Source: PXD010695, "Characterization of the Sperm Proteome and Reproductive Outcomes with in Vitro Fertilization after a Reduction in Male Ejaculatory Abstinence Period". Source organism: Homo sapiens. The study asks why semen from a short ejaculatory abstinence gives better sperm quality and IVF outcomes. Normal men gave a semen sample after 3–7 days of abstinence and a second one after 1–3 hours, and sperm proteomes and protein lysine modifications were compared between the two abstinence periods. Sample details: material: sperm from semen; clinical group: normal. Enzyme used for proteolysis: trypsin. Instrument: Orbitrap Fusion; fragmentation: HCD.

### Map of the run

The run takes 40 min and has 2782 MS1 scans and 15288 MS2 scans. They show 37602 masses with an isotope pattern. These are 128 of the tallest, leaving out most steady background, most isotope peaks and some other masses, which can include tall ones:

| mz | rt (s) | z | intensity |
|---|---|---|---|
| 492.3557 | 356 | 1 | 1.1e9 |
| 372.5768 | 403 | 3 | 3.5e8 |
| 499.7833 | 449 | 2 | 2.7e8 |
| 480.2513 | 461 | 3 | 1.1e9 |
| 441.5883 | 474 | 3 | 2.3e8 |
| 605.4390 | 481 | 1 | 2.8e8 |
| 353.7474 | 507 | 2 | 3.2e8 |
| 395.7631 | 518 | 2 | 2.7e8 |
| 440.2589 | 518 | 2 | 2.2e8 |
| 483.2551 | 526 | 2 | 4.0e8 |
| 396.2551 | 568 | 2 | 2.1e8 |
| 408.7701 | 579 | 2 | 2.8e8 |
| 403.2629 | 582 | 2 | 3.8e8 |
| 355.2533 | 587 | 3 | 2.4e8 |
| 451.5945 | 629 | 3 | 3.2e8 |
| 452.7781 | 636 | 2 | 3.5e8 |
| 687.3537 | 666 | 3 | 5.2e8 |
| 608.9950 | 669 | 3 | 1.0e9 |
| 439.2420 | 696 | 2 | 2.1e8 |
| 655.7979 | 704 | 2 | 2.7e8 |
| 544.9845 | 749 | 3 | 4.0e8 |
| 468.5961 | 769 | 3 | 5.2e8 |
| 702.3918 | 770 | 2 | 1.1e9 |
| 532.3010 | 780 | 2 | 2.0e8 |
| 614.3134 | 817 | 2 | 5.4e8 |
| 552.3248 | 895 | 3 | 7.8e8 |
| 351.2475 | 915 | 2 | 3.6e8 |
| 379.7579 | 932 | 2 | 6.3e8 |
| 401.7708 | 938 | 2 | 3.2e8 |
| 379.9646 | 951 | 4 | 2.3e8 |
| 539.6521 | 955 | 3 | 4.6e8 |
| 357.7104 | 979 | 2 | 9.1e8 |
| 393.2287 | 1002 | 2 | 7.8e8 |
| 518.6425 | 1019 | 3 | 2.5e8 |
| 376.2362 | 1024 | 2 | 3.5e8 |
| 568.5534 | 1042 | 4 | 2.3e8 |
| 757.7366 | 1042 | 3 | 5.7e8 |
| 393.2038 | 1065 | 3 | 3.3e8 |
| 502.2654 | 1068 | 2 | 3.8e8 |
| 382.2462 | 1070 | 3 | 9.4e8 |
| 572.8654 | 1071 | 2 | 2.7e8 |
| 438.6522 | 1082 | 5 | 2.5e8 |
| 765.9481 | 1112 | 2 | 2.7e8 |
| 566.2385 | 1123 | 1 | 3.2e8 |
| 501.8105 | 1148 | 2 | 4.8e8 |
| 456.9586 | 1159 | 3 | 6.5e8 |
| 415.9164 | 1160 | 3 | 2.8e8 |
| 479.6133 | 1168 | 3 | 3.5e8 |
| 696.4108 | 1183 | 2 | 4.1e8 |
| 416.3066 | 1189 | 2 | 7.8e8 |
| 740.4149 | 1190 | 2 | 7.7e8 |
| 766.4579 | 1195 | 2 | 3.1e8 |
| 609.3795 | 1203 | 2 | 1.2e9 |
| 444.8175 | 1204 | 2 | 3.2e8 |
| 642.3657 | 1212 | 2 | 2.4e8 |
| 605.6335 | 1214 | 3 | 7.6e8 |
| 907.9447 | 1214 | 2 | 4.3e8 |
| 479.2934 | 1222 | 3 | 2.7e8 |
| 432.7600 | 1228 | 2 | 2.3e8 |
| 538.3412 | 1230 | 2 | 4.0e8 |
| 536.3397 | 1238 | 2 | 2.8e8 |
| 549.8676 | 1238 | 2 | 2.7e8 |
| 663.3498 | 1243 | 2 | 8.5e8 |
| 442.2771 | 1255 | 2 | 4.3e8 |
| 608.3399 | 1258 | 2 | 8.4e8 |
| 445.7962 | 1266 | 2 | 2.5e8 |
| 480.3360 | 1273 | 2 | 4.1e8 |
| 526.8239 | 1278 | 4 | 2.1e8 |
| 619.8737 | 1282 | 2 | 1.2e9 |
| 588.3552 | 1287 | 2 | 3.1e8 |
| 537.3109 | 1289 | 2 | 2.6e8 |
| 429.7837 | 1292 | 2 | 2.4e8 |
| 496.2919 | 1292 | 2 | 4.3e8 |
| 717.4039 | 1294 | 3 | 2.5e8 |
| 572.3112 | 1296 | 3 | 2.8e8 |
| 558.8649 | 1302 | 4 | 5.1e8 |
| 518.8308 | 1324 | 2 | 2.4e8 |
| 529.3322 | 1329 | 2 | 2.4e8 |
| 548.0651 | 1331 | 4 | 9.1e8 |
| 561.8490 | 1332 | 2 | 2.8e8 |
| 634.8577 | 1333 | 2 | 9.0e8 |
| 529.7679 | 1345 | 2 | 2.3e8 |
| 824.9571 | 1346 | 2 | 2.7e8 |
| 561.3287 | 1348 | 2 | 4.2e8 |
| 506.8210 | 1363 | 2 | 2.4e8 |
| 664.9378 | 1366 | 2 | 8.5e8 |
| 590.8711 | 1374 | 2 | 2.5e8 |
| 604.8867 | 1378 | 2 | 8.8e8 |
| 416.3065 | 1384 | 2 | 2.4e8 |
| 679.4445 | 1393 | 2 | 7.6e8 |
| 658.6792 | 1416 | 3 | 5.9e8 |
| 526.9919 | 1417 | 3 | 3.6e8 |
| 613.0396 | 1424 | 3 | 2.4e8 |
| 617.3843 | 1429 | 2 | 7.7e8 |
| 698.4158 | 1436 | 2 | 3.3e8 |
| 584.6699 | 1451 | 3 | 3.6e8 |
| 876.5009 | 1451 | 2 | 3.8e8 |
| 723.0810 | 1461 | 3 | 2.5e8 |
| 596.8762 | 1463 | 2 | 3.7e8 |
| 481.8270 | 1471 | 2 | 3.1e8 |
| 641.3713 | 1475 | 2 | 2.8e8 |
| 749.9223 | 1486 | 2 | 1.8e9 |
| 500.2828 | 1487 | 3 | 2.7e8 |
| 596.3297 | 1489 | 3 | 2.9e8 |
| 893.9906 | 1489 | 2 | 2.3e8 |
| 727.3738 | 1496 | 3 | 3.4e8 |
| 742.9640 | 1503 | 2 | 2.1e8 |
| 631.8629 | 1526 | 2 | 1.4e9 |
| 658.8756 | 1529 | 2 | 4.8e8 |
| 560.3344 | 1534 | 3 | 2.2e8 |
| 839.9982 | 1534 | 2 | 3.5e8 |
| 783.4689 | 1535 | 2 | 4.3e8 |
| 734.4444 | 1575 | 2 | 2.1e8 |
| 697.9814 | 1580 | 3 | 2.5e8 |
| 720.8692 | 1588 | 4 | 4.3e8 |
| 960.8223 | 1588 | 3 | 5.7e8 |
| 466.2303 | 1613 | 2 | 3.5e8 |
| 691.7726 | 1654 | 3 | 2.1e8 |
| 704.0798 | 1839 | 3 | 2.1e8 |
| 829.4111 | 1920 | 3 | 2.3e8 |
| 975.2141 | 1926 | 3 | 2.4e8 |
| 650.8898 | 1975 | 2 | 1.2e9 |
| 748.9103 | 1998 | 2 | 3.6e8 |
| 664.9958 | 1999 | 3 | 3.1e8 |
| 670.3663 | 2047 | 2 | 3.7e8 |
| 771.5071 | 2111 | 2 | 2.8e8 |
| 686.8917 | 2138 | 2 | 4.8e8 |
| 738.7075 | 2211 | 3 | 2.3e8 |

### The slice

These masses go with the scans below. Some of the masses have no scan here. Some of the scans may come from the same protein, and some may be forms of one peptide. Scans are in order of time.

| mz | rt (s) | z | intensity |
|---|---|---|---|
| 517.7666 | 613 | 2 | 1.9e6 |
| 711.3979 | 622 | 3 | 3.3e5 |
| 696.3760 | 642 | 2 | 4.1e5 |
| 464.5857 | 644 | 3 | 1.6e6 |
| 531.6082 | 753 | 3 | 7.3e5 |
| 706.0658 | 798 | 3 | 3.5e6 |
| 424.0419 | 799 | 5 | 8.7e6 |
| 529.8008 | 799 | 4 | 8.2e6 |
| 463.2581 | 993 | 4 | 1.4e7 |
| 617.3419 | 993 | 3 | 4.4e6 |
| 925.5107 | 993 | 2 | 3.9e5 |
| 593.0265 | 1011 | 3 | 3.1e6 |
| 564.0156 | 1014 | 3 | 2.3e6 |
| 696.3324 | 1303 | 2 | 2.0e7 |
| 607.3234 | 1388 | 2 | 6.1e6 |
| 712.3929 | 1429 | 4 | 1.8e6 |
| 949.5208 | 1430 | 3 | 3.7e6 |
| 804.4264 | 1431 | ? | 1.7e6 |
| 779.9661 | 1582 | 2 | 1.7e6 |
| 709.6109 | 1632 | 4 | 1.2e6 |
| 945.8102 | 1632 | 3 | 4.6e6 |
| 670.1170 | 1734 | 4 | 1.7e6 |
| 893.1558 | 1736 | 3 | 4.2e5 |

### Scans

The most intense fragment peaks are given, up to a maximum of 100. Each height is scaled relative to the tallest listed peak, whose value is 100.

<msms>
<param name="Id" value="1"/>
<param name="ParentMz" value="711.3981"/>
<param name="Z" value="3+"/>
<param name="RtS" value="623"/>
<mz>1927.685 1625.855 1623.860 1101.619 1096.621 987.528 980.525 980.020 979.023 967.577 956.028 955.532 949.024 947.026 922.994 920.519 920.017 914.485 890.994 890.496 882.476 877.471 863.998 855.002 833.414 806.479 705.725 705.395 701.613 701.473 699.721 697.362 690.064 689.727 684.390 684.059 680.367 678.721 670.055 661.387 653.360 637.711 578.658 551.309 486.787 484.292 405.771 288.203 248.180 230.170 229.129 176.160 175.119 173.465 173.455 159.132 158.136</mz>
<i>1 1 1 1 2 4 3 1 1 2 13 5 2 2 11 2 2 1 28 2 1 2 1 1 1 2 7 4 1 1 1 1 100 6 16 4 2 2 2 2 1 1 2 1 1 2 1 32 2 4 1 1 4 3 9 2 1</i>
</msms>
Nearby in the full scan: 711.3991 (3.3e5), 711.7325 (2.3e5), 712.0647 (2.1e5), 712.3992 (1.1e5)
Explained peaks: parent-64(3+) (690.064), y_2 (288.203), b_9(2+) (922.994), parent-17(3+) (705.725), y_1 (175.119), parent-18(3+) (705.395), whole tag (230.170), y_5-17 (890.496), b_4(2+) (484.292), b_4 (967.577), b_5 (1096.621), b_2 (701.473), y_7-64 (1101.619), b_9-17(2+) (914.485)
What it could be:
1) [+229.1629]-K[+229.1629]NHEEEM[+15.9949]K[+229.1629]DLR: very high, 99%
From: Keratin, type I cytoskeletal 10 (KRT10, P13645) (or a close relative), a common contaminant

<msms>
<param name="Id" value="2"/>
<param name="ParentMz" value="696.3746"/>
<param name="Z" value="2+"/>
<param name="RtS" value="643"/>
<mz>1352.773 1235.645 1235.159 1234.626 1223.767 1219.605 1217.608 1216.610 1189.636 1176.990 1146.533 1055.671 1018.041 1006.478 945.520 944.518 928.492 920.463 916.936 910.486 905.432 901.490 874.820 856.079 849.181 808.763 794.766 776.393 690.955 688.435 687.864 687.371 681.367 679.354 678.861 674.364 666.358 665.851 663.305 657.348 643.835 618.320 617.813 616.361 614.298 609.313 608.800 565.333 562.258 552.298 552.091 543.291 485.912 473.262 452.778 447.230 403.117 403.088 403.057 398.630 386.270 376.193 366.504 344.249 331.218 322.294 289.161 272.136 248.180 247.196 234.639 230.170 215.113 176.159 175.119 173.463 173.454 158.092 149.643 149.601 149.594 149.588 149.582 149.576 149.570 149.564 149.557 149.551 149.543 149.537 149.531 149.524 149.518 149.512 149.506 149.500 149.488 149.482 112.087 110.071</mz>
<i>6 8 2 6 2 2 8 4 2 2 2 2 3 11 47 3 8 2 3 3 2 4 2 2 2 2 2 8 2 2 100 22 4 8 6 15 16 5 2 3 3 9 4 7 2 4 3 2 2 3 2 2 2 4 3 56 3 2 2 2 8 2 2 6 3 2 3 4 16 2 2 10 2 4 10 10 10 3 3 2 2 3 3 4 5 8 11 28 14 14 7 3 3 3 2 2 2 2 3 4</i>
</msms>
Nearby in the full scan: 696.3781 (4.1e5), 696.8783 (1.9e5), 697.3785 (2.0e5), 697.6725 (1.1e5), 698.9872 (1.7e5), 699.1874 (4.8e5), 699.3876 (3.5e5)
Explained peaks: parent-17(2+) (687.864), y_5 (447.230), b_6 (945.520), parent-18(2+) (687.371), y_10 (1006.478), whole tag (230.170), y_1 (175.119), b_1 (386.270), b_6-17 (928.492), y_8 (776.393), b_3 (616.361), b_6(2+) (473.262), b_10(2+) (609.313), y_3-17 (272.136), y_1-17 (158.092), R-17 immonium (112.087), b_8(2+) (552.298), y_3 (289.161), y_2-17 (215.113), y_6 (562.258), b_8-18(2+) (543.291), y_7 (663.305), y_9 (905.432), y_4 (376.193)
What it could be:
1) [+229.1629]-RTELTDASGGR: very high, 99%
From: Disco-interacting protein 2 homolog A (DIP2A, Q14689)

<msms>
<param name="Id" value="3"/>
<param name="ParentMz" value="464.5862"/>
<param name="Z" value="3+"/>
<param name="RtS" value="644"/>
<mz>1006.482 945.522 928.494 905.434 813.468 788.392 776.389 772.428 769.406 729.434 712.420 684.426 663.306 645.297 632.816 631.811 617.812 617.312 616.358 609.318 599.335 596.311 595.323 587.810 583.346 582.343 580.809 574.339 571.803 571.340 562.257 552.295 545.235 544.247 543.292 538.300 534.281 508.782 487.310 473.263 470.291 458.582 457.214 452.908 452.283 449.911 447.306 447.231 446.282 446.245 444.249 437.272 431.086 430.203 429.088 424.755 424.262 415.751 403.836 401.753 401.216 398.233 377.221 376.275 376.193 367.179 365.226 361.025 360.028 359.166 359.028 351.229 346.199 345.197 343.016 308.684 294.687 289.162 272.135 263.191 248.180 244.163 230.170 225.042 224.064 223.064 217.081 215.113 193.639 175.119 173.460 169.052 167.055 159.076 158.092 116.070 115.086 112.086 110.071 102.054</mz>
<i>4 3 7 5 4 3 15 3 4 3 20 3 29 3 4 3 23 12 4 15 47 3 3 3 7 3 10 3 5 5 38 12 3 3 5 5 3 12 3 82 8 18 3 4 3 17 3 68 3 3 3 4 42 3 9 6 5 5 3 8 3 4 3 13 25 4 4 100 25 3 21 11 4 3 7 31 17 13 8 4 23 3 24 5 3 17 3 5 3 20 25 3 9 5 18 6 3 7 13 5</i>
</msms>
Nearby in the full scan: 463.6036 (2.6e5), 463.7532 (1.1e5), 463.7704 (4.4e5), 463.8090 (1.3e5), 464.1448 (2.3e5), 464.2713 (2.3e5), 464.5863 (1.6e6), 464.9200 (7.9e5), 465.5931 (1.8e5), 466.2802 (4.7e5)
The same neutral mass as scan 2, at another charge and at about the same time. Recurring here: scan 2's y_3, y_4, y_5, y_6, y_7, y_8, y_9 and y_10.
Explained peaks: b_6(2+) (473.263), y_5 (447.231), b_3-17 (599.335), y_6 (562.257), b_3(2+) (308.684), y_7 (663.306), y_4 (376.193), whole tag (230.170), y_1 (175.119), b_4-17 (712.420), parent-18(3+) (458.582), y_1-17 (158.092), b_10(2+) (609.318), y_8 (776.389), y_3 (289.162), b_7(2+) (508.782), b_8(2+) (552.295), b_9(2+) (580.809), b_2-17 (470.291), y_3-17 (272.135), R-17 immonium (112.086), b_6-17 (928.494), internal AS (159.076), y_2-17 (215.113), E immonium (102.054), b_9-18(2+) (571.803), b_8-18(2+) (543.292), y_9 (905.434), b_5(2+) (415.751), b_5-17 (813.468), b_4(2+) (365.226), b_3 (616.358), y_10 (1006.482), internal TD (217.081), y_6-18 (544.247), y_4-17 (359.166), b_2(2+) (244.163), y_5-17 (430.203), b_6 (945.522), y_7-18 (645.297), y_6-17 (545.235), b_1(2+) (193.639)
What it could be:
1) [+229.1629]-RTELTDASGGR: very high, 99%
From: Disco-interacting protein 2 homolog A (DIP2A, Q14689)

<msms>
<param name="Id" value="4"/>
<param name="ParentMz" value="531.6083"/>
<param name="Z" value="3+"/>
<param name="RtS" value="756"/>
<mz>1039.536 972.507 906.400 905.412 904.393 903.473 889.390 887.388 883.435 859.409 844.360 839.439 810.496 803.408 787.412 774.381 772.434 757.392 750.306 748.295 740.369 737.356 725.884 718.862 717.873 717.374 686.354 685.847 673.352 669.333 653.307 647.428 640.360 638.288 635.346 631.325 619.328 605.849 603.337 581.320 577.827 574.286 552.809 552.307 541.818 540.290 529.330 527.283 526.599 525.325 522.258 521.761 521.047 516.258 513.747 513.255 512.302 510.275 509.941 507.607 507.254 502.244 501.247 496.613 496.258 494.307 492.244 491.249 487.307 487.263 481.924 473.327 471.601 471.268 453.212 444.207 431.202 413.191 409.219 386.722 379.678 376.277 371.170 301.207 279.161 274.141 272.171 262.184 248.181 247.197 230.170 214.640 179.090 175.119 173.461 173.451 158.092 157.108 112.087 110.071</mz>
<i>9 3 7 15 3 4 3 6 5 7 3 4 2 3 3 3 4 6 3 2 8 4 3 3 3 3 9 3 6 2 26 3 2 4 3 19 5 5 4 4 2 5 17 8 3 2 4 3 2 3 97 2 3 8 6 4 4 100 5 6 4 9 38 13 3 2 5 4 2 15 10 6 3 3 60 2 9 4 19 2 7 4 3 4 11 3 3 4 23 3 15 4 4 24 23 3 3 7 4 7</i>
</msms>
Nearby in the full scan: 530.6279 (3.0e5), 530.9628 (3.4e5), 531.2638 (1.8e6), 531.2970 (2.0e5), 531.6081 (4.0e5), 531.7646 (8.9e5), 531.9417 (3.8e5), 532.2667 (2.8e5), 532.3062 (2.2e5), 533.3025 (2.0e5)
Explained peaks: parent-64(3+) (510.275), y_1 (175.119), whole tag (230.170), y_4(2+) (279.161), y_5 (686.354), y_6-17 (740.369), y_1-18 (157.108), y_6 (757.392), b_4-64 (673.352), b_3-64 (574.286), b_3 (638.288), b_2 (491.249), b_4 (737.356), R-17 immonium (112.087), y_3(2+) (214.640), y_7-17 (839.439), y_2 (272.171), b_7-64 (972.507), y_1-17 (158.092), y_4-17 (540.290), y_5-17 (669.333)
What it could be:
1) [+229.1629]-TC[+57.0215]M[+15.9949]VVAEERPR: high, 90%
From: Disco-interacting protein 2 homolog A (DIP2A, Q14689)

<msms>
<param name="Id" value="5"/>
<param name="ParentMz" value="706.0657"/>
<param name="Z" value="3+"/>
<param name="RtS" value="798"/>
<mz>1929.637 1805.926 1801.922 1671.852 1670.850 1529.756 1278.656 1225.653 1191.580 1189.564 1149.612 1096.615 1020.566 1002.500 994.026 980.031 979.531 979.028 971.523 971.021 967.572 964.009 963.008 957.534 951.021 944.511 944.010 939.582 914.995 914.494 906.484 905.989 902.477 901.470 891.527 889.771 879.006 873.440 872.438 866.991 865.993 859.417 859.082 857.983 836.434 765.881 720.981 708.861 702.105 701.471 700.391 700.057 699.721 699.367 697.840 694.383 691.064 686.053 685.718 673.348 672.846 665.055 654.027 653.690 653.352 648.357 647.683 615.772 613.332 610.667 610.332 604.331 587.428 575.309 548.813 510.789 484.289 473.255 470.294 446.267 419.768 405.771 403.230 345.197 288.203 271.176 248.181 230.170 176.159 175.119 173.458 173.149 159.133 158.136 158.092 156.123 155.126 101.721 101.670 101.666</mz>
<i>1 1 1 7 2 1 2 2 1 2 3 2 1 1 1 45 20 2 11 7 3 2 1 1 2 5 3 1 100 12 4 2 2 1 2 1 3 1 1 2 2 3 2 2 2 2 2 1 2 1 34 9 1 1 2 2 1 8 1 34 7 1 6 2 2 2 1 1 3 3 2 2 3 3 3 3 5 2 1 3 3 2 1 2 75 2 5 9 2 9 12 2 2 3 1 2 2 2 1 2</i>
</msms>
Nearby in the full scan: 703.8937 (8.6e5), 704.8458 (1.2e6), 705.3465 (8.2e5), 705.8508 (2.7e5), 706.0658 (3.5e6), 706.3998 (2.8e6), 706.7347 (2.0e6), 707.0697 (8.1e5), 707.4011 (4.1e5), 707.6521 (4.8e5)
Relative to scan 1, this peptide measures about 16.00 Da lighter. Shared peaks include scan 1's b_2, b_4, b_4(2+), b_5, y_1 and y_2. Moved by the same mass, divided by the ion's charge: that scan's b_9(2+) to 914.995.
Explained peaks: b_9(2+) (914.995), y_2 (288.203), parent-17(3+) (700.391), y_1 (175.119), parent-18(3+) (700.057), whole tag (230.170), b_4(2+) (484.289), b_9-17(2+) (906.484), y_5(2+) (446.267), y_6(2+) (510.789), y_7 (1149.612), b_6(2+) (613.332), b_4 (967.572), b_3(2+) (419.768), b_1 (587.428), b_5(2+) (548.813), y_7(2+) (575.309), b_6 (1225.653), y_2-17 (271.176), b_9-18(2+) (905.989), b_6-18(2+) (604.331), y_5 (891.527), b_5 (1096.615), y_8 (1278.656), b_2 (701.471), y_6 (1020.566), y_1-17 (158.092), y_3 (403.230), y_10 (1529.756), a_4 (939.582)
What it could be:
1) [+229.1629]-K[+229.1629]NHEEEMK[+229.1629]DLR: very high, 99%
From: Keratin, type I cytoskeletal 10 (KRT10, P13645) (or a close relative), a common contaminant

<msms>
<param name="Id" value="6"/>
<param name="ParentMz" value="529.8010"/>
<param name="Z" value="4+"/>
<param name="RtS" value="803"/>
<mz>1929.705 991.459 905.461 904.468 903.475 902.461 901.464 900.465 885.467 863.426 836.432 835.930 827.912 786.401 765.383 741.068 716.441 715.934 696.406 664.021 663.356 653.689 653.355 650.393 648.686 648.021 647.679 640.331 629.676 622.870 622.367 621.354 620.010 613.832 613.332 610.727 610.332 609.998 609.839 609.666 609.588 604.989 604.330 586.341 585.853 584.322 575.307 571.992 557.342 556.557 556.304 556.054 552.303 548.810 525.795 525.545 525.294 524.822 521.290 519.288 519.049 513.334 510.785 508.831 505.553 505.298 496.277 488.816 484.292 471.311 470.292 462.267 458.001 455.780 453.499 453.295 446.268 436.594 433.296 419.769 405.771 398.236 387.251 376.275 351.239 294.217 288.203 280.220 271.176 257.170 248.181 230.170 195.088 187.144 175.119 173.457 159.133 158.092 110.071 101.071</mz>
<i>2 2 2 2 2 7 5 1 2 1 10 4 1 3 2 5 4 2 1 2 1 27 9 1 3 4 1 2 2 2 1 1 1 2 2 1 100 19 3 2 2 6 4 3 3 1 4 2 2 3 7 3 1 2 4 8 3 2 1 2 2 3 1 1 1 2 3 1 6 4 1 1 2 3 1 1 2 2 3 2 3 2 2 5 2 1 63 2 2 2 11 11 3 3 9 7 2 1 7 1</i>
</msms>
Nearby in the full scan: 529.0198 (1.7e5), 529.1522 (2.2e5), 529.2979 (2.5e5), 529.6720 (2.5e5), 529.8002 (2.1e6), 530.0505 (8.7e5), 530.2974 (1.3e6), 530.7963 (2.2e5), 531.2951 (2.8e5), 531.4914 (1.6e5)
Same neutral mass as scan 5, at another charge and at about the same time. The peaks in common include that scan's b_4(2+), b_5(2+), b_6(2+), y_1, y_2, y_5(2+), y_6(2+) and y_7(2+).
Explained peaks: b_9(3+) (610.332), y_2 (288.203), whole tag (230.170), y_1 (175.119), parent-17(4+) (525.545), H immonium (110.071), b_4(2+) (484.292), b_10(3+) (648.021), b_6-18(2+) (604.330), parent-17(4+) M+1 (525.795), y_7(2+) (575.307), parent-18(4+) (525.294), b_5(2+) (548.810), b_6(2+) M+1 (613.832), b_8(3+) (571.992), b_3(2+) (419.769), b_6(2+) (613.332), b_2(2+) (351.239), y_10(2+) (765.383), y_5(2+) (446.268), y_2-17 (271.176), y_6(2+) (510.785), b_1(2+) (294.217), y_1-17 (158.092)
What it could be:
1) [+229.1629]-K[+229.1629]NHEEEMK[+229.1629]DLR: very high, 99%
From: Keratin, type I cytoskeletal 10 (KRT10, P13645) (or a close relative), a common contaminant

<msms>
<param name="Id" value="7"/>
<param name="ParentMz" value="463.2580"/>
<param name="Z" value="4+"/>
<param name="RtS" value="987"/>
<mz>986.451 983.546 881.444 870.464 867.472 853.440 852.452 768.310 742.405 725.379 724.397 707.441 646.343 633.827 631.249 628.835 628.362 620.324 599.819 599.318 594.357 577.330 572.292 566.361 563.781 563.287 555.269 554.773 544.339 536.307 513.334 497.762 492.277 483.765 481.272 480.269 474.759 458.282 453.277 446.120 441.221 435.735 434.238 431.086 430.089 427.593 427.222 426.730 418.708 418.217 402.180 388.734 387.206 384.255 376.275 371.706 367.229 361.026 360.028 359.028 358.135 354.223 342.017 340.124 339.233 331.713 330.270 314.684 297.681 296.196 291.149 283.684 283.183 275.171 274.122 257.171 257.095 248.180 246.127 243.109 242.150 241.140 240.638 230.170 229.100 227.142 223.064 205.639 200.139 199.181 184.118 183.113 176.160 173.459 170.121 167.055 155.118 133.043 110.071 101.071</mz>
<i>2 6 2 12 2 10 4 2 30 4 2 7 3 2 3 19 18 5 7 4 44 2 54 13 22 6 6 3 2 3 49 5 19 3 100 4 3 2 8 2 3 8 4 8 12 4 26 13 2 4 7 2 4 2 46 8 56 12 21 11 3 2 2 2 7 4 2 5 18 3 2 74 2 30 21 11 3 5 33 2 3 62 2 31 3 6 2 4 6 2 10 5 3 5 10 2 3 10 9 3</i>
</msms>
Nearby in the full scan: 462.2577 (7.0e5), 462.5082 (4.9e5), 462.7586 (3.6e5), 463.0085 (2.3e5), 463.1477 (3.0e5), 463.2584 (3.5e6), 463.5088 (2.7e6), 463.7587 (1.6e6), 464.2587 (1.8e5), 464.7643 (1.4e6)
Explained peaks: b_2 (481.272), b_2(2+) (241.140), b_1 (367.229), y_7(2+) (572.292), y_2 (513.334), y_1 (376.275), b_3 (594.357), internal IC[+57.0215]-28 (246.127), whole tag (230.170), y_4 (742.405), y_5-17(2+) (427.222), y_7-17(2+) (563.781), internal IC[+57.0215] (274.122), y_8(2+) (628.835), y_6(2+) (492.277), y_3 (628.362), b_3(2+) (297.681), y_5-18(2+) (426.730), a_3 (566.361), y_5 (870.464), y_2(2+) (257.171), b_1(2+) (184.118), y_5-17 (853.440), C(cam) immonium (133.043), H immonium (110.071), y_4(2+) (371.706), a_2 (453.277), y_5(2+) (435.735), a_1 (339.233), internal C[+57.0215]LQ (402.180), b_4 (707.441), y_7-18(2+) (563.287), y_6 (983.546), y_8-17(2+) (620.324), y_3(2+) (314.684), y_4-17 (725.379), internal IIC[+57.0215] (387.206), y_5-18 (852.452), b_5(2+) (434.238), Q immonium (101.071), y_6-17(2+) (483.765), internal QND (358.135), internal LQ (242.150), b_4(2+) (354.223), internal QN (243.109), b_3-17 (577.330), b_5 (867.472), y_4-18 (724.397)
What it could be:
1) [+229.1629]-HNIIC[+57.0215]LQNDHK[+229.1629]: very high, 99%
From: 26S proteasome non-ATPase regulatory subunit 9 (PSMD9, O00233)

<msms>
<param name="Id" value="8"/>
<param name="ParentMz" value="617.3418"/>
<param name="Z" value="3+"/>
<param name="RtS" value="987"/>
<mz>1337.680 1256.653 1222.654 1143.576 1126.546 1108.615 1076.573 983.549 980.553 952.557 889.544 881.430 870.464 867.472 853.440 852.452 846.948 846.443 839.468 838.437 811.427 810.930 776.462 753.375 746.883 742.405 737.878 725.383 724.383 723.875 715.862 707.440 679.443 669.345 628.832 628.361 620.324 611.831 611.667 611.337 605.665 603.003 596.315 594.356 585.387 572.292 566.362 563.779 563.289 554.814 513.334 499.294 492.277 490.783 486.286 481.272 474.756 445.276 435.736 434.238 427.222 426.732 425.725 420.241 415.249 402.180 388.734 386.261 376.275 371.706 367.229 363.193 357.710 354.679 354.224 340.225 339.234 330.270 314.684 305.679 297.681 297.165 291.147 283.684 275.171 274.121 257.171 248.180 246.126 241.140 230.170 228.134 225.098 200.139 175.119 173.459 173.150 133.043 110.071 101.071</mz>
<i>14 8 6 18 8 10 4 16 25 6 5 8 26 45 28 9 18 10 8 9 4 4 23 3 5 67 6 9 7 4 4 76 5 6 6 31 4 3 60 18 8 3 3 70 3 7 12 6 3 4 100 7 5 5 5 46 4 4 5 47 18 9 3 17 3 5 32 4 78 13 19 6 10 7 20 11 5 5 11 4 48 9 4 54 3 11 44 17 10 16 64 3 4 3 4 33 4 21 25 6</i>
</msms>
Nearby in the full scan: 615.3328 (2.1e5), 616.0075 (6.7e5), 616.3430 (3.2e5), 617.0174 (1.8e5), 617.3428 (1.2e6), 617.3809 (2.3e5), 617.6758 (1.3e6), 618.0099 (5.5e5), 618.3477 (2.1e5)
The same neutral mass as scan 7, at another charge and at about the same time. The peaks in common include scan 7's y_4, y_4(2+), y_5, y_5(2+), y_6, y_6(2+), y_7(2+) and y_8(2+).
Explained peaks: y_2 (513.334), y_1 (376.275), b_4 (707.440), b_3 (594.356), y_4 (742.405), whole tag (230.170), parent-17(3+) (611.667), b_3(2+) (297.681), b_5(2+) (434.238), b_2 (481.272), b_5 (867.472), y_2(2+) (257.171), y_3 (628.361), y_5-17 (853.440), y_5 (870.464), b_6 (980.553), H immonium (110.071), C(cam) immonium (133.043), b_4(2+) (354.224), b_1 (367.229), parent-18(3+) (611.337), y_5-17(2+) (427.222), y_7 (1143.576), y_6 (983.549), b_2(2+) (241.140), b_9 (1337.680), y_4(2+) (371.706), a_3 (566.362), y_3(2+) (314.684), internal IC[+57.0215] (274.121), b_7 (1108.615), internal IC[+57.0215]-28 (246.126), y_5-18 (852.452), y_4-17 (725.383), y_5-18(2+) (426.732), y_7-17 (1126.546), y_8 (1256.653), y_7(2+) (572.292), b_8 (1222.654), y_8(2+) (628.832), Q immonium (101.071), a_6 (952.557), b_10(2+) (737.878), b_9(2+) (669.345), y_7-17(2+) (563.779), y_4-17(2+) (363.193), b_6(2+) (490.783), internal C[+57.0215]LQ (402.180), a_1 (339.234), y_6(2+) (492.277), a_4 (679.443), y_5(2+) (435.736), y_8-17(2+) (620.324), b_7(2+) (554.814), y_3-18(2+) (305.679), internal NI (228.134), y_7-18(2+) (563.289), b_8(2+) (611.831), b_5-17(2+) (425.725), internal NI-28 (200.139)
What it could be:
1) [+229.1629]-HNIIC[+57.0215]LQNDHK[+229.1629]: very high, 99%
From: 26S proteasome non-ATPase regulatory subunit 9 (PSMD9, O00233)

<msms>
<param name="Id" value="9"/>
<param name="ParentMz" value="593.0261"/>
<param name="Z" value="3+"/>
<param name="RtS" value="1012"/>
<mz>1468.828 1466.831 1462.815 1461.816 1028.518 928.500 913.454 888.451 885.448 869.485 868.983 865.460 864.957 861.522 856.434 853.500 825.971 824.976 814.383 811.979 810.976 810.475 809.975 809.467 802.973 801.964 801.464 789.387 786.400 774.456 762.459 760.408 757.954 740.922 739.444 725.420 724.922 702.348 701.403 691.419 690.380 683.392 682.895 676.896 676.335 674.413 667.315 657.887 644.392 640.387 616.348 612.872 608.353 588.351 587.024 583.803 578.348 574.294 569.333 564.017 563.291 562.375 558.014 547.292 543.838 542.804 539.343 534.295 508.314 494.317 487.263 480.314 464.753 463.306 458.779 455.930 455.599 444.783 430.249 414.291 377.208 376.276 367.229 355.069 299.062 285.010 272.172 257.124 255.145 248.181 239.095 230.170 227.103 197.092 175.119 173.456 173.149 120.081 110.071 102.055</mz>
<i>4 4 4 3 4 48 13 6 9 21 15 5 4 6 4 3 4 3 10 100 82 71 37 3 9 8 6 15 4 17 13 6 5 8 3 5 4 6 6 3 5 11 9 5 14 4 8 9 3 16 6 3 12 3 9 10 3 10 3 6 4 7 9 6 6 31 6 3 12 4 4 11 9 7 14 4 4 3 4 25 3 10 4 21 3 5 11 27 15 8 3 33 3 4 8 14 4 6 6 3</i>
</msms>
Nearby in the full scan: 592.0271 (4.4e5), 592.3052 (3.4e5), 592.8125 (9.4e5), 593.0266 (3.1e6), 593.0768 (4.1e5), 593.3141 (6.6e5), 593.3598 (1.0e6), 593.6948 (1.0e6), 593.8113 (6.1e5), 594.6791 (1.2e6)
Explained peaks: whole tag (230.170), b_4(2+) (458.779), y_5 (762.459), b_7(2+) (608.353), b_5(2+) (508.314), b_8(2+) (657.887), parent-18(3+) (587.024), y_2 (463.306), y_3 (562.375), y_6 (861.522), b_6(2+) (543.838), b_2 (430.249), y_8(2+) (674.413), y_4 (691.419), E immonium (102.055)
What it could be:
1) [+229.1629]-AEK[+229.1629]EVAEVK[+229.1629]S: high, 90%
From: Mitochondrial proton/calcium exchanger protein (LETM1, O95202)

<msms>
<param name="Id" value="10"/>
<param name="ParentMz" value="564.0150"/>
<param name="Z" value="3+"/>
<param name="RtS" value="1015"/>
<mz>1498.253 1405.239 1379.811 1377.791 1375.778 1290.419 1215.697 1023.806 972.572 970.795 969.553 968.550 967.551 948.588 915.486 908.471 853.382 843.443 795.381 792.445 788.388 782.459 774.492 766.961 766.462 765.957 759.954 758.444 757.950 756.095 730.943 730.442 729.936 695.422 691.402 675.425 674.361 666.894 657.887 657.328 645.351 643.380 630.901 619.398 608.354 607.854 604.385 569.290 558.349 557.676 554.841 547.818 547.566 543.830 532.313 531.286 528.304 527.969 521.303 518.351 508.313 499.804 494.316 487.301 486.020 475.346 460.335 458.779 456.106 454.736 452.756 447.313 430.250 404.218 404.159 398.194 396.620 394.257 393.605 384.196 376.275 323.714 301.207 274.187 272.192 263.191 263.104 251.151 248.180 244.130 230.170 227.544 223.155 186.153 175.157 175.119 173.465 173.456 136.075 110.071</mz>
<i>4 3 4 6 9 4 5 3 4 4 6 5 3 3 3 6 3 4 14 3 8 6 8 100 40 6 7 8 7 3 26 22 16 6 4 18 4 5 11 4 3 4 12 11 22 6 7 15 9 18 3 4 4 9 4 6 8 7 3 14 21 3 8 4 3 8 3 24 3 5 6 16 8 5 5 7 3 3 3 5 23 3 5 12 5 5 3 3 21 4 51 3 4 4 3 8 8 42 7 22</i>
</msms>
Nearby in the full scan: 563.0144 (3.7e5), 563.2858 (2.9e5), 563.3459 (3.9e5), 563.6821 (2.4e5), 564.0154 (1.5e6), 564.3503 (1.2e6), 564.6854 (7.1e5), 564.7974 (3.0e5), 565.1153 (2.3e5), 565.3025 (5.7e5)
Compared with scan 9, the neutral mass is about 87.03 Da lighter. Shared peaks include scan 9's b_2, b_4(2+), b_5(2+), b_6(2+), b_7(2+) and b_8(2+). Shifted by that mass: that scan's y_2 to 376.275 (y_1 here), y_3 to 475.346 (y_2 here), y_4 to 604.385 (y_3 here), y_5 to 675.425 (y_4 here), y_6 to 774.492 (y_5 here).
Explained peaks: whole tag (230.170), b_4(2+) (458.779), y_1 (376.275), b_7(2+) (608.354), b_5(2+) (508.313), y_4 (675.425), y_7(2+) (630.901), b_8(2+) (657.887), b_6(2+) (543.830), y_2 (475.346), b_2 (430.250), y_5 (774.492), y_3 (604.385), y_8(2+) (695.422), b_7 (1215.697), b_1 (301.207), b_5-17(2+) (499.804), b_3(2+) (394.257)
What it could be:
1) [+229.1629]-AEK[+229.1629]EVAEVK[+229.1629]: very high, 99%
From: Mitochondrial proton/calcium exchanger protein (LETM1, O95202)

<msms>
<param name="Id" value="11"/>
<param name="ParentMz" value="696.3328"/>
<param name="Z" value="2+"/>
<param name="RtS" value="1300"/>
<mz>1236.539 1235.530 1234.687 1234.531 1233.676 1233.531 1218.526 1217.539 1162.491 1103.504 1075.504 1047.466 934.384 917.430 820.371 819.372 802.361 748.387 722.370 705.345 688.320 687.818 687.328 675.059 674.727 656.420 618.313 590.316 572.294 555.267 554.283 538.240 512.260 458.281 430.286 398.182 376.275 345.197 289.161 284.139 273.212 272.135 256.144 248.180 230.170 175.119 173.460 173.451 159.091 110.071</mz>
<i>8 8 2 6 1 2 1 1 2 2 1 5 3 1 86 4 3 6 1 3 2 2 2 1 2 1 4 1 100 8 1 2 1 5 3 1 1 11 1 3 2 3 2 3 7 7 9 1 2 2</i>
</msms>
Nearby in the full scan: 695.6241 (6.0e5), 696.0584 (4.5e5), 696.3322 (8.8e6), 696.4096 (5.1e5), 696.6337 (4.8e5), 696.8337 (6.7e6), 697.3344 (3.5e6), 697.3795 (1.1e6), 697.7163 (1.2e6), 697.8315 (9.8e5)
Explained peaks: y_4 (572.294), b_5 (820.371), b_1 (345.197), y_4-17 (555.267), y_1 (175.119), whole tag (230.170), b_2 (458.281), y_8 (1047.466), b_3 (618.313), b_4 (705.345), a_2 (430.286), y_7 (934.384), internal PW (284.139), y_2-17 (272.135), b_5-18 (802.361), internal PW-28 (256.144), parent-17(2+) M+1 (688.320), parent-17(2+) (687.818), b_7 (1103.504), y_5 (687.328), W immonium (159.091), b_6 (917.430), internal PWN (398.182), b_8 (1217.539), a_3 (590.316), a_7 (1075.504), y_2 (289.161), y_4-18 (554.283)
What it could be:
1) [+229.1629]-DIC[+57.0215]SDPWNR: very high, 99%
From: Isoform EP2D of Sperm-associated antigen 11B (SPAG11B, Q08648-4) (or a close relative)

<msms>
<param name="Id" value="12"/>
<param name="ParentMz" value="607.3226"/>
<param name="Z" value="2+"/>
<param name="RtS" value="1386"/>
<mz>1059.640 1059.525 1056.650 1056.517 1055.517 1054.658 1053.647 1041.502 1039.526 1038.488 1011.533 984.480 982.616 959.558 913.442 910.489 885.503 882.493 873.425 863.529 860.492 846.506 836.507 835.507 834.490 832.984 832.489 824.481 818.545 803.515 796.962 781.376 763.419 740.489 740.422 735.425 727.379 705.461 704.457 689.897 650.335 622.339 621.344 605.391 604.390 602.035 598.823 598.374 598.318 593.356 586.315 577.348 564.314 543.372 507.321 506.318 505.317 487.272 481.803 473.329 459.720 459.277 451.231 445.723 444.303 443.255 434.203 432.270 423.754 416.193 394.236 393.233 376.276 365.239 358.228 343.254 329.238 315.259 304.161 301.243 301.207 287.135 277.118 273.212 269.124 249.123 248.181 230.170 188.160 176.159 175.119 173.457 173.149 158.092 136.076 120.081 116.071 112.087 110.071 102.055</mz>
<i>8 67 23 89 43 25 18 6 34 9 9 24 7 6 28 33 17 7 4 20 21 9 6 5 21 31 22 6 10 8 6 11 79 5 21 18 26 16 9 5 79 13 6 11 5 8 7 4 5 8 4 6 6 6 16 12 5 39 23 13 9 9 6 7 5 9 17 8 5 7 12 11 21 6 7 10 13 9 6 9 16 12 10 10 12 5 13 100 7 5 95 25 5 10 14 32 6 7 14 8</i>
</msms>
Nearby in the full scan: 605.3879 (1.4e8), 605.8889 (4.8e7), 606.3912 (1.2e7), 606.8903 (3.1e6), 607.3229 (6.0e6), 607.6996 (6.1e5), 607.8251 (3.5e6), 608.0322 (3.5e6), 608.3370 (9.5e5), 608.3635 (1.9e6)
Explained peaks: whole tag (230.170), y_1 (175.119), b_4 (650.335), b_5 (763.419), b_3 (487.272), b_7 (1039.526), b_6 (910.489), F immonium (120.081), y_7 (913.442), y_5 (727.379), a_5 (735.425), y_3-17 (434.203), b_1 (301.207), Y immonium (136.076), a_4 (622.339), y_2-17 (287.135), a_1 (273.212), y_1-17 (158.092), a_7 (1011.533), a_3 (459.277), E immonium (102.055), a_6 (882.493), R-17 immonium (112.087), b_2 (358.228), y_3 (451.231), y_4 (564.314), y_2 (304.161), parent-18(2+) (598.318)
What it could be:
1) [+229.1629]-AGEYIFER: very high, 99%
From: Methylmalonate-semialdehyde/malonate-semialdehyde dehydrogenase [acylating], mitochondrial (ALDH6A1, Q02252)
Probable second peptide in the scan: [+229.1629]-ITVTSEVPFSK[+229.1629]R, 3+, precursor 608.03. Ions: b_2 (444.303), b_3 (543.372), b_6 (860.492), y_5 (863.529), b_7 (959.558)

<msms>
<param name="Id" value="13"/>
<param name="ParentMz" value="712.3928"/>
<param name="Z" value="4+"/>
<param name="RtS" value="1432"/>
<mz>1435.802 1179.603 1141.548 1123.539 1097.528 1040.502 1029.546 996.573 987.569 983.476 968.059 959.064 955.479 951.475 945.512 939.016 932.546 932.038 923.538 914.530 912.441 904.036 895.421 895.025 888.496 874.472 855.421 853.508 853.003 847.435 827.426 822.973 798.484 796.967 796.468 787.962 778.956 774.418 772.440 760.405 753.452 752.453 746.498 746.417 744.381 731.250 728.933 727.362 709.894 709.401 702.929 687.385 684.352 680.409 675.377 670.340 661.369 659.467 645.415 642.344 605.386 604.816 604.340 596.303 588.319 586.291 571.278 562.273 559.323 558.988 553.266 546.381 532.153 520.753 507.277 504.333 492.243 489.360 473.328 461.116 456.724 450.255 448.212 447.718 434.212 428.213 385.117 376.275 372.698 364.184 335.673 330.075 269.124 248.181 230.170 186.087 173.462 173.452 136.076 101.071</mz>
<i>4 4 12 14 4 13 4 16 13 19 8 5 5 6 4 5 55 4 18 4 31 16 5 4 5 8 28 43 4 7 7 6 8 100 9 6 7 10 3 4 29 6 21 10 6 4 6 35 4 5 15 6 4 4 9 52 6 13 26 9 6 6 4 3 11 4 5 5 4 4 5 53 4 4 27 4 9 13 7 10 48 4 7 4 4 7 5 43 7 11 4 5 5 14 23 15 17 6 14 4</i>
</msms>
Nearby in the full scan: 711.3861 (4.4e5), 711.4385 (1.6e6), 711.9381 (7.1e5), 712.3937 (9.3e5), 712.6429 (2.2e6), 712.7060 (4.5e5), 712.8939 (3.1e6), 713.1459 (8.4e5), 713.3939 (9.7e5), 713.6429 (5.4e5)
Explained peaks: y_11(2+) (796.967), y_3 (546.381), b_4 (670.340), y_12(2+) (853.508), y_1 (376.275), b_5 (727.362), b_7 (912.441), y_10(2+) (753.452), b_6 (855.421), b_3 (507.277), y_8(2+) (645.415), whole tag (230.170), y_5 (746.498), b_8 (983.476), y_14-18(2+) (923.538), y_13(2+) (904.036), y_16(2+) (996.573), internal GQ (186.087), y_9(2+) (702.929), Y immonium (136.076), b_10-18 (1123.539), b_9 (1040.502), y_2 (489.360), y_4 (659.467), y_16-18(2+) (987.569), b_10 (1141.548), a_4 (642.344), y_15(2+) (968.059), a_6 (827.426), y_11-18(2+) (787.962), internal STDK[+229.1629] (661.369), b_7-17 (895.421), a_8 (955.479), y_15-18(2+) (959.064), Q immonium (101.071), b_20(2+) (1179.603), b_2 (450.255), y_13-18(2+) (895.025)
What it could be:
1) [+229.1629]-GYGYGQGAGTLSTDK[+229.1629]GESLGIK[+229.1629]: very high, 99%
From: Cysteine and glycine-rich protein 1 (CSRP1, P21291)

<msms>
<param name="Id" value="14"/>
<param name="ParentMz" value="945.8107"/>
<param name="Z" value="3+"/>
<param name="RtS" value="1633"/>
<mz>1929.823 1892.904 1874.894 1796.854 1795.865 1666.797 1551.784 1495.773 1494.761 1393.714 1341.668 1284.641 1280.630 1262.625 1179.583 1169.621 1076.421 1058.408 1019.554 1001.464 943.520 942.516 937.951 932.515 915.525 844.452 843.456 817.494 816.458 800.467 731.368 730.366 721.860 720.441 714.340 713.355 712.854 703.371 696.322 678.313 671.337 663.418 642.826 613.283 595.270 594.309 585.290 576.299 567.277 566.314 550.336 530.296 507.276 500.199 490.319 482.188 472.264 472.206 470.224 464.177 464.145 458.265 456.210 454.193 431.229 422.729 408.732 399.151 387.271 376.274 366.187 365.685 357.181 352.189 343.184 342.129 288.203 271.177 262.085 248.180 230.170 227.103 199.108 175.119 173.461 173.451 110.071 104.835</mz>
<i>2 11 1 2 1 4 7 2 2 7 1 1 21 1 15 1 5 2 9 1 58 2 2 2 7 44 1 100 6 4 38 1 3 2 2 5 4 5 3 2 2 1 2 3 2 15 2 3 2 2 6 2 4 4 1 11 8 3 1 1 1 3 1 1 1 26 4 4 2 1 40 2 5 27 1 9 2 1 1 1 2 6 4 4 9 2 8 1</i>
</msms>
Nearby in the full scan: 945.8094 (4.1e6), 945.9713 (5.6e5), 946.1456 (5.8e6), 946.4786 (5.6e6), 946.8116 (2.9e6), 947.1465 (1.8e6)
Explained peaks: y_7 (817.494), b_6 (943.520), b_5 (844.452), b_4(2+) (366.187), b_4 (731.368), b_5(2+) (422.729), y_11 (1280.630), b_3 (594.309), y_10 (1179.583), y_17 (1892.904), y_9 (1019.554), internal PED (342.129), b_6(2+) (472.264), H immonium (110.071), y_12 (1393.714), y_14 (1551.784), a_6 (915.525), a_5 (816.458), y_4 (550.336), internal PE (227.103), a_4 (703.371), b_4-18(2+) (357.181), b_4-18 (713.355), internal PEDG (399.151), internal PEDGT (500.199), b_2 (507.276), y_1 (175.119), b_11-18(2+) (712.854), y_7-17 (800.467), y_15 (1666.797), internal PE-28 (199.108), internal PEDGTL (613.283), b_3-18 (576.299), b_11(2+) (721.860), y_8 (932.515), whole tag (230.170), y_13 M+1 (1495.773), a_3 (566.314), b_9(2+) (642.826), y_17-18(2+) (937.951), y_13 (1494.761), b_10(2+) (671.337), y_2 (288.203), y_6 (720.441), internal PGIYV (530.296), y_16 M+1 (1796.854), y_3 (387.271), b_4-17 (714.340), y_5 (663.418), b_9 (1284.641), y_17-18 (1874.894), internal TC[+57.0215] (262.085), internal PGIY (431.229), y_16 (1795.865), y_11-18 (1262.625), b_16-17(2+) (1001.464), y_2-17 (271.177), b_10 (1341.668), b_8 (1169.621), internal TC[+57.0215]SD (464.145)
What it could be:
1) [+229.1629]-YNSHLVPEDGTLTC[+57.0215]SDPGIYVLR: very high, 99%
From: SEC14-like protein 2 (SEC14L2, O76054)

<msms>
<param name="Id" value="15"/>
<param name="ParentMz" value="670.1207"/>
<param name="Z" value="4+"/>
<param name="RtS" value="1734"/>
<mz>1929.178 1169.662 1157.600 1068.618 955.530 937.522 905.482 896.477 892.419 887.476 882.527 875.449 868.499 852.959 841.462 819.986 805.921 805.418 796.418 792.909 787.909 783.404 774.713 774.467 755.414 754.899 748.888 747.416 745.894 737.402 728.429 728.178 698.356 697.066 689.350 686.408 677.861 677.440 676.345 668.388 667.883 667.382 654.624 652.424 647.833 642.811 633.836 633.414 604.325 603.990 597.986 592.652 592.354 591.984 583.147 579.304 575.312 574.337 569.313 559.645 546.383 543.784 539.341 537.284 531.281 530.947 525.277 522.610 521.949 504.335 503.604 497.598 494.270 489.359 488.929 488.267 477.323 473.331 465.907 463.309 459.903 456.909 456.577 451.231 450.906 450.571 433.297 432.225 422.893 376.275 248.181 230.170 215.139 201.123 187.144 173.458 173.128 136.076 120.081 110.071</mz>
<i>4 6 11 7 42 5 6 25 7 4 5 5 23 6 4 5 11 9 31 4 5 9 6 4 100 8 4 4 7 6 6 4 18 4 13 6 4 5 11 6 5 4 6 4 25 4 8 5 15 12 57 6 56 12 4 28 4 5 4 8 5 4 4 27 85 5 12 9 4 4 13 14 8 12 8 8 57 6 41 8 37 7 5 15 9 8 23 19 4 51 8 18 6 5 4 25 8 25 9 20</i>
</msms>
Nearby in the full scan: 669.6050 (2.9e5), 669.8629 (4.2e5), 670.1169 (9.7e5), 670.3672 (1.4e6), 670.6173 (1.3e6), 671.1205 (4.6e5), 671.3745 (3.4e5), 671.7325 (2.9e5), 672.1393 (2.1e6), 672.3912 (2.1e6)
Explained peaks: y_4 (755.414), y_2 (477.323), y_3 (592.354), y_1 (376.275), y_6 (955.530), b_10(3+) (465.907), b_12-18(2+) (796.418), b_8(2+) (579.304), b_12(3+) (537.284), b_9(2+) (647.833), Y immonium (136.076), y_5 (868.499), H immonium (110.071), b_9(3+) (432.225), whole tag (230.170), b_10(2+) (698.356), b_14(3+) M+1 (604.325), b_10-18(2+) (689.350), b_11(3+) (503.604), b_14(3+) (603.990), b_8 (1157.600), b_12(2+) M+1 (805.921), b_12(2+) (805.418), internal IS-28 (173.128), b_11(2+) (754.899), b_11-18(2+) (745.894), y_7 (1068.618), y_4-18 (737.402), y_8 (1169.662), b_14(2+) (905.482), b_13-18(2+) (852.959), internal TL (215.139), y_3-18 (574.337), internal IS (201.123), y_6-18 (937.522), b_7(2+) (543.784), internal TL-28 (187.144), y_14-18(2+) (887.476)
What it could be:
1) [+229.1629]-LREEEEAAHTLTISIYDTK[+229.1629]: very high, 99%
From: Dynein regulatory complex subunit 7 (DRC7, Q8IY82)

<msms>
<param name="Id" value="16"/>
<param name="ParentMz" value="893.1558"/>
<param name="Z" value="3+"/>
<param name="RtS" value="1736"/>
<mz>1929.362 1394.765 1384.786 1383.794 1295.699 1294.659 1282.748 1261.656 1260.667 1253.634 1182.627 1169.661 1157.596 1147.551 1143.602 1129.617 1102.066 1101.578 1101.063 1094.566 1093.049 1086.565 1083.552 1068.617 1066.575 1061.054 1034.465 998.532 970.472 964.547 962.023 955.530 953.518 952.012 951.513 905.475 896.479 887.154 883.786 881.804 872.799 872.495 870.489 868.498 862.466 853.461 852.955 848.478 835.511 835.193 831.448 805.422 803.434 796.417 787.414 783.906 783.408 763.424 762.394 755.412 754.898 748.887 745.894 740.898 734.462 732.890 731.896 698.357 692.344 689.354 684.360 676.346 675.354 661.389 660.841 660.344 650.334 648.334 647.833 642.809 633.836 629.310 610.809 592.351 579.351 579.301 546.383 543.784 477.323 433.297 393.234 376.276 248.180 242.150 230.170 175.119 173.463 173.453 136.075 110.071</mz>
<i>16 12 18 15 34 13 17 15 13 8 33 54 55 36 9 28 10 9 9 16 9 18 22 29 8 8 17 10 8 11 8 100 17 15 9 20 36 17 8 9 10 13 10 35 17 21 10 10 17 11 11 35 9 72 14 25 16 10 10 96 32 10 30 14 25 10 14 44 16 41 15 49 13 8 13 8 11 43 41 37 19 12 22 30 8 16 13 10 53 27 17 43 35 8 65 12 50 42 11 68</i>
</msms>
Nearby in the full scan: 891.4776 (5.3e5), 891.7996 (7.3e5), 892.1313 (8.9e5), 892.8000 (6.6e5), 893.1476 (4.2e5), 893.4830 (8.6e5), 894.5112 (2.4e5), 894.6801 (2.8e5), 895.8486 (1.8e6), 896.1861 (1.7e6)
Same neutral mass as scan 15, at another charge and at about the same time. Recurring here: that scan's y_1, y_2, y_3, y_4, y_5, y_6, y_7 and y_8.
Explained peaks: y_6 (955.530), y_4 (755.412), b_12-18(2+) (796.417), H immonium (110.071), whole tag (230.170), b_8 (1157.596), y_8 (1169.661), y_2 (477.323), b_10(2+) (698.357), b_9(2+) M+1 (648.334), y_1 (376.276), b_9(2+) (647.833), b_10-18(2+) (689.354), b_12(2+) (805.422), y_5 (868.498), b_11(2+) (754.898), b_11-18(2+) (745.894), y_3 (592.351), y_7 (1068.617), b_14(2+) (905.475), b_7 (1086.565), y_10 M+1 (1384.786), b_15-17(2+) (953.518), parent-18(3+) (887.154), y_9 (1282.748), b_8(2+) (579.301), y_15-18(2+) (952.012), y_10 (1383.794), b_9 (1294.659), Y immonium (136.075), b_7(2+) (543.784), b_13-18(2+) (852.955), b_17(2+) (1101.063), b_15(2+) (962.023)
What it could be:
1) [+229.1629]-LREEEEAAHTLTISIYDTK[+229.1629]: very high, 99%
From: Dynein regulatory complex subunit 7 (DRC7, Q8IY82)

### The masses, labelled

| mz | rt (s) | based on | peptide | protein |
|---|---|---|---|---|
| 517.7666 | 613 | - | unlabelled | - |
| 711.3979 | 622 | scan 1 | [+229.1629]-K[+229.1629]NHEEEM[+15.9949]K[+229.1629]DLR | KRT10 (or a close relative), a contaminant |
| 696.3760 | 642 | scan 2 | [+229.1629]-RTELTDASGGR | DIP2A |
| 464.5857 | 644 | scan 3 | [+229.1629]-RTELTDASGGR | DIP2A |
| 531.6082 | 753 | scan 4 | [+229.1629]-TC[+57.0215]M[+15.9949]VVAEERPR | DIP2A |
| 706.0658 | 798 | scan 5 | [+229.1629]-K[+229.1629]NHEEEMK[+229.1629]DLR | KRT10 (or a close relative), a contaminant |
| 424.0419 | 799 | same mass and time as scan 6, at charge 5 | [+229.1629]-K[+229.1629]NHEEEMK[+229.1629]DLR | KRT10 (or a close relative), a contaminant |
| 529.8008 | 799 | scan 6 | [+229.1629]-K[+229.1629]NHEEEMK[+229.1629]DLR | KRT10 (or a close relative), a contaminant |
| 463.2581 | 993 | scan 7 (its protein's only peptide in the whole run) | [+229.1629]-HNIIC[+57.0215]LQNDHK[+229.1629] | PSMD9 (rests on one peptide) |
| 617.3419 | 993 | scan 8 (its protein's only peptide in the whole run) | [+229.1629]-HNIIC[+57.0215]LQNDHK[+229.1629] | PSMD9 (rests on one peptide) |
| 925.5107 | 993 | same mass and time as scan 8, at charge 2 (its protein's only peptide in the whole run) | [+229.1629]-HNIIC[+57.0215]LQNDHK[+229.1629] | PSMD9 (rests on one peptide) |
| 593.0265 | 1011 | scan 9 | [+229.1629]-AEK[+229.1629]EVAEVK[+229.1629]S | LETM1 |
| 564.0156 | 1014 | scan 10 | [+229.1629]-AEK[+229.1629]EVAEVK[+229.1629] | LETM1 |
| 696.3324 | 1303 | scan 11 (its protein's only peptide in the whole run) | [+229.1629]-DIC[+57.0215]SDPWNR | SPAG11B (or a close relative) (rests on one peptide) |
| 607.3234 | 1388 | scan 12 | [+229.1629]-AGEYIFER | ALDH6A1 |
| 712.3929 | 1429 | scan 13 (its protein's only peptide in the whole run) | [+229.1629]-GYGYGQGAGTLSTDK[+229.1629]GESLGIK[+229.1629] | CSRP1 (rests on one peptide) |
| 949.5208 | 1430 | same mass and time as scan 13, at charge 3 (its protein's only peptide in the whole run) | [+229.1629]-GYGYGQGAGTLSTDK[+229.1629]GESLGIK[+229.1629] | CSRP1 (rests on one peptide) |
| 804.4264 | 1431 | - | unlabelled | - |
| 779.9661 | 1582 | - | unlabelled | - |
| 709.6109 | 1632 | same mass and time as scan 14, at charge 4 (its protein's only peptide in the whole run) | [+229.1629]-YNSHLVPEDGTLTC[+57.0215]SDPGIYVLR | SEC14L2 (rests on one peptide) |
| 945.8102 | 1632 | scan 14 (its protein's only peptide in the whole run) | [+229.1629]-YNSHLVPEDGTLTC[+57.0215]SDPGIYVLR | SEC14L2 (rests on one peptide) |
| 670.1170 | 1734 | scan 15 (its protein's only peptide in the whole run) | [+229.1629]-LREEEEAAHTLTISIYDTK[+229.1629] | DRC7 (rests on one peptide) |
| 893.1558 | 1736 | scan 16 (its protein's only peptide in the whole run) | [+229.1629]-LREEEEAAHTLTISIYDTK[+229.1629] | DRC7 (rests on one peptide) |

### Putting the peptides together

- Scans 2, 3 and 4: 2 peptides of Disco-interacting protein 2 homolog A (DIP2A, Q14689). These scans cover residues 1277-1287 and 1438-1448 of its 1571 residues.
- Scans 9 and 10: 2 peptides of Mitochondrial proton/calcium exchanger protein (LETM1, O95202). These scans cover residues 730-739 of its 739 residues.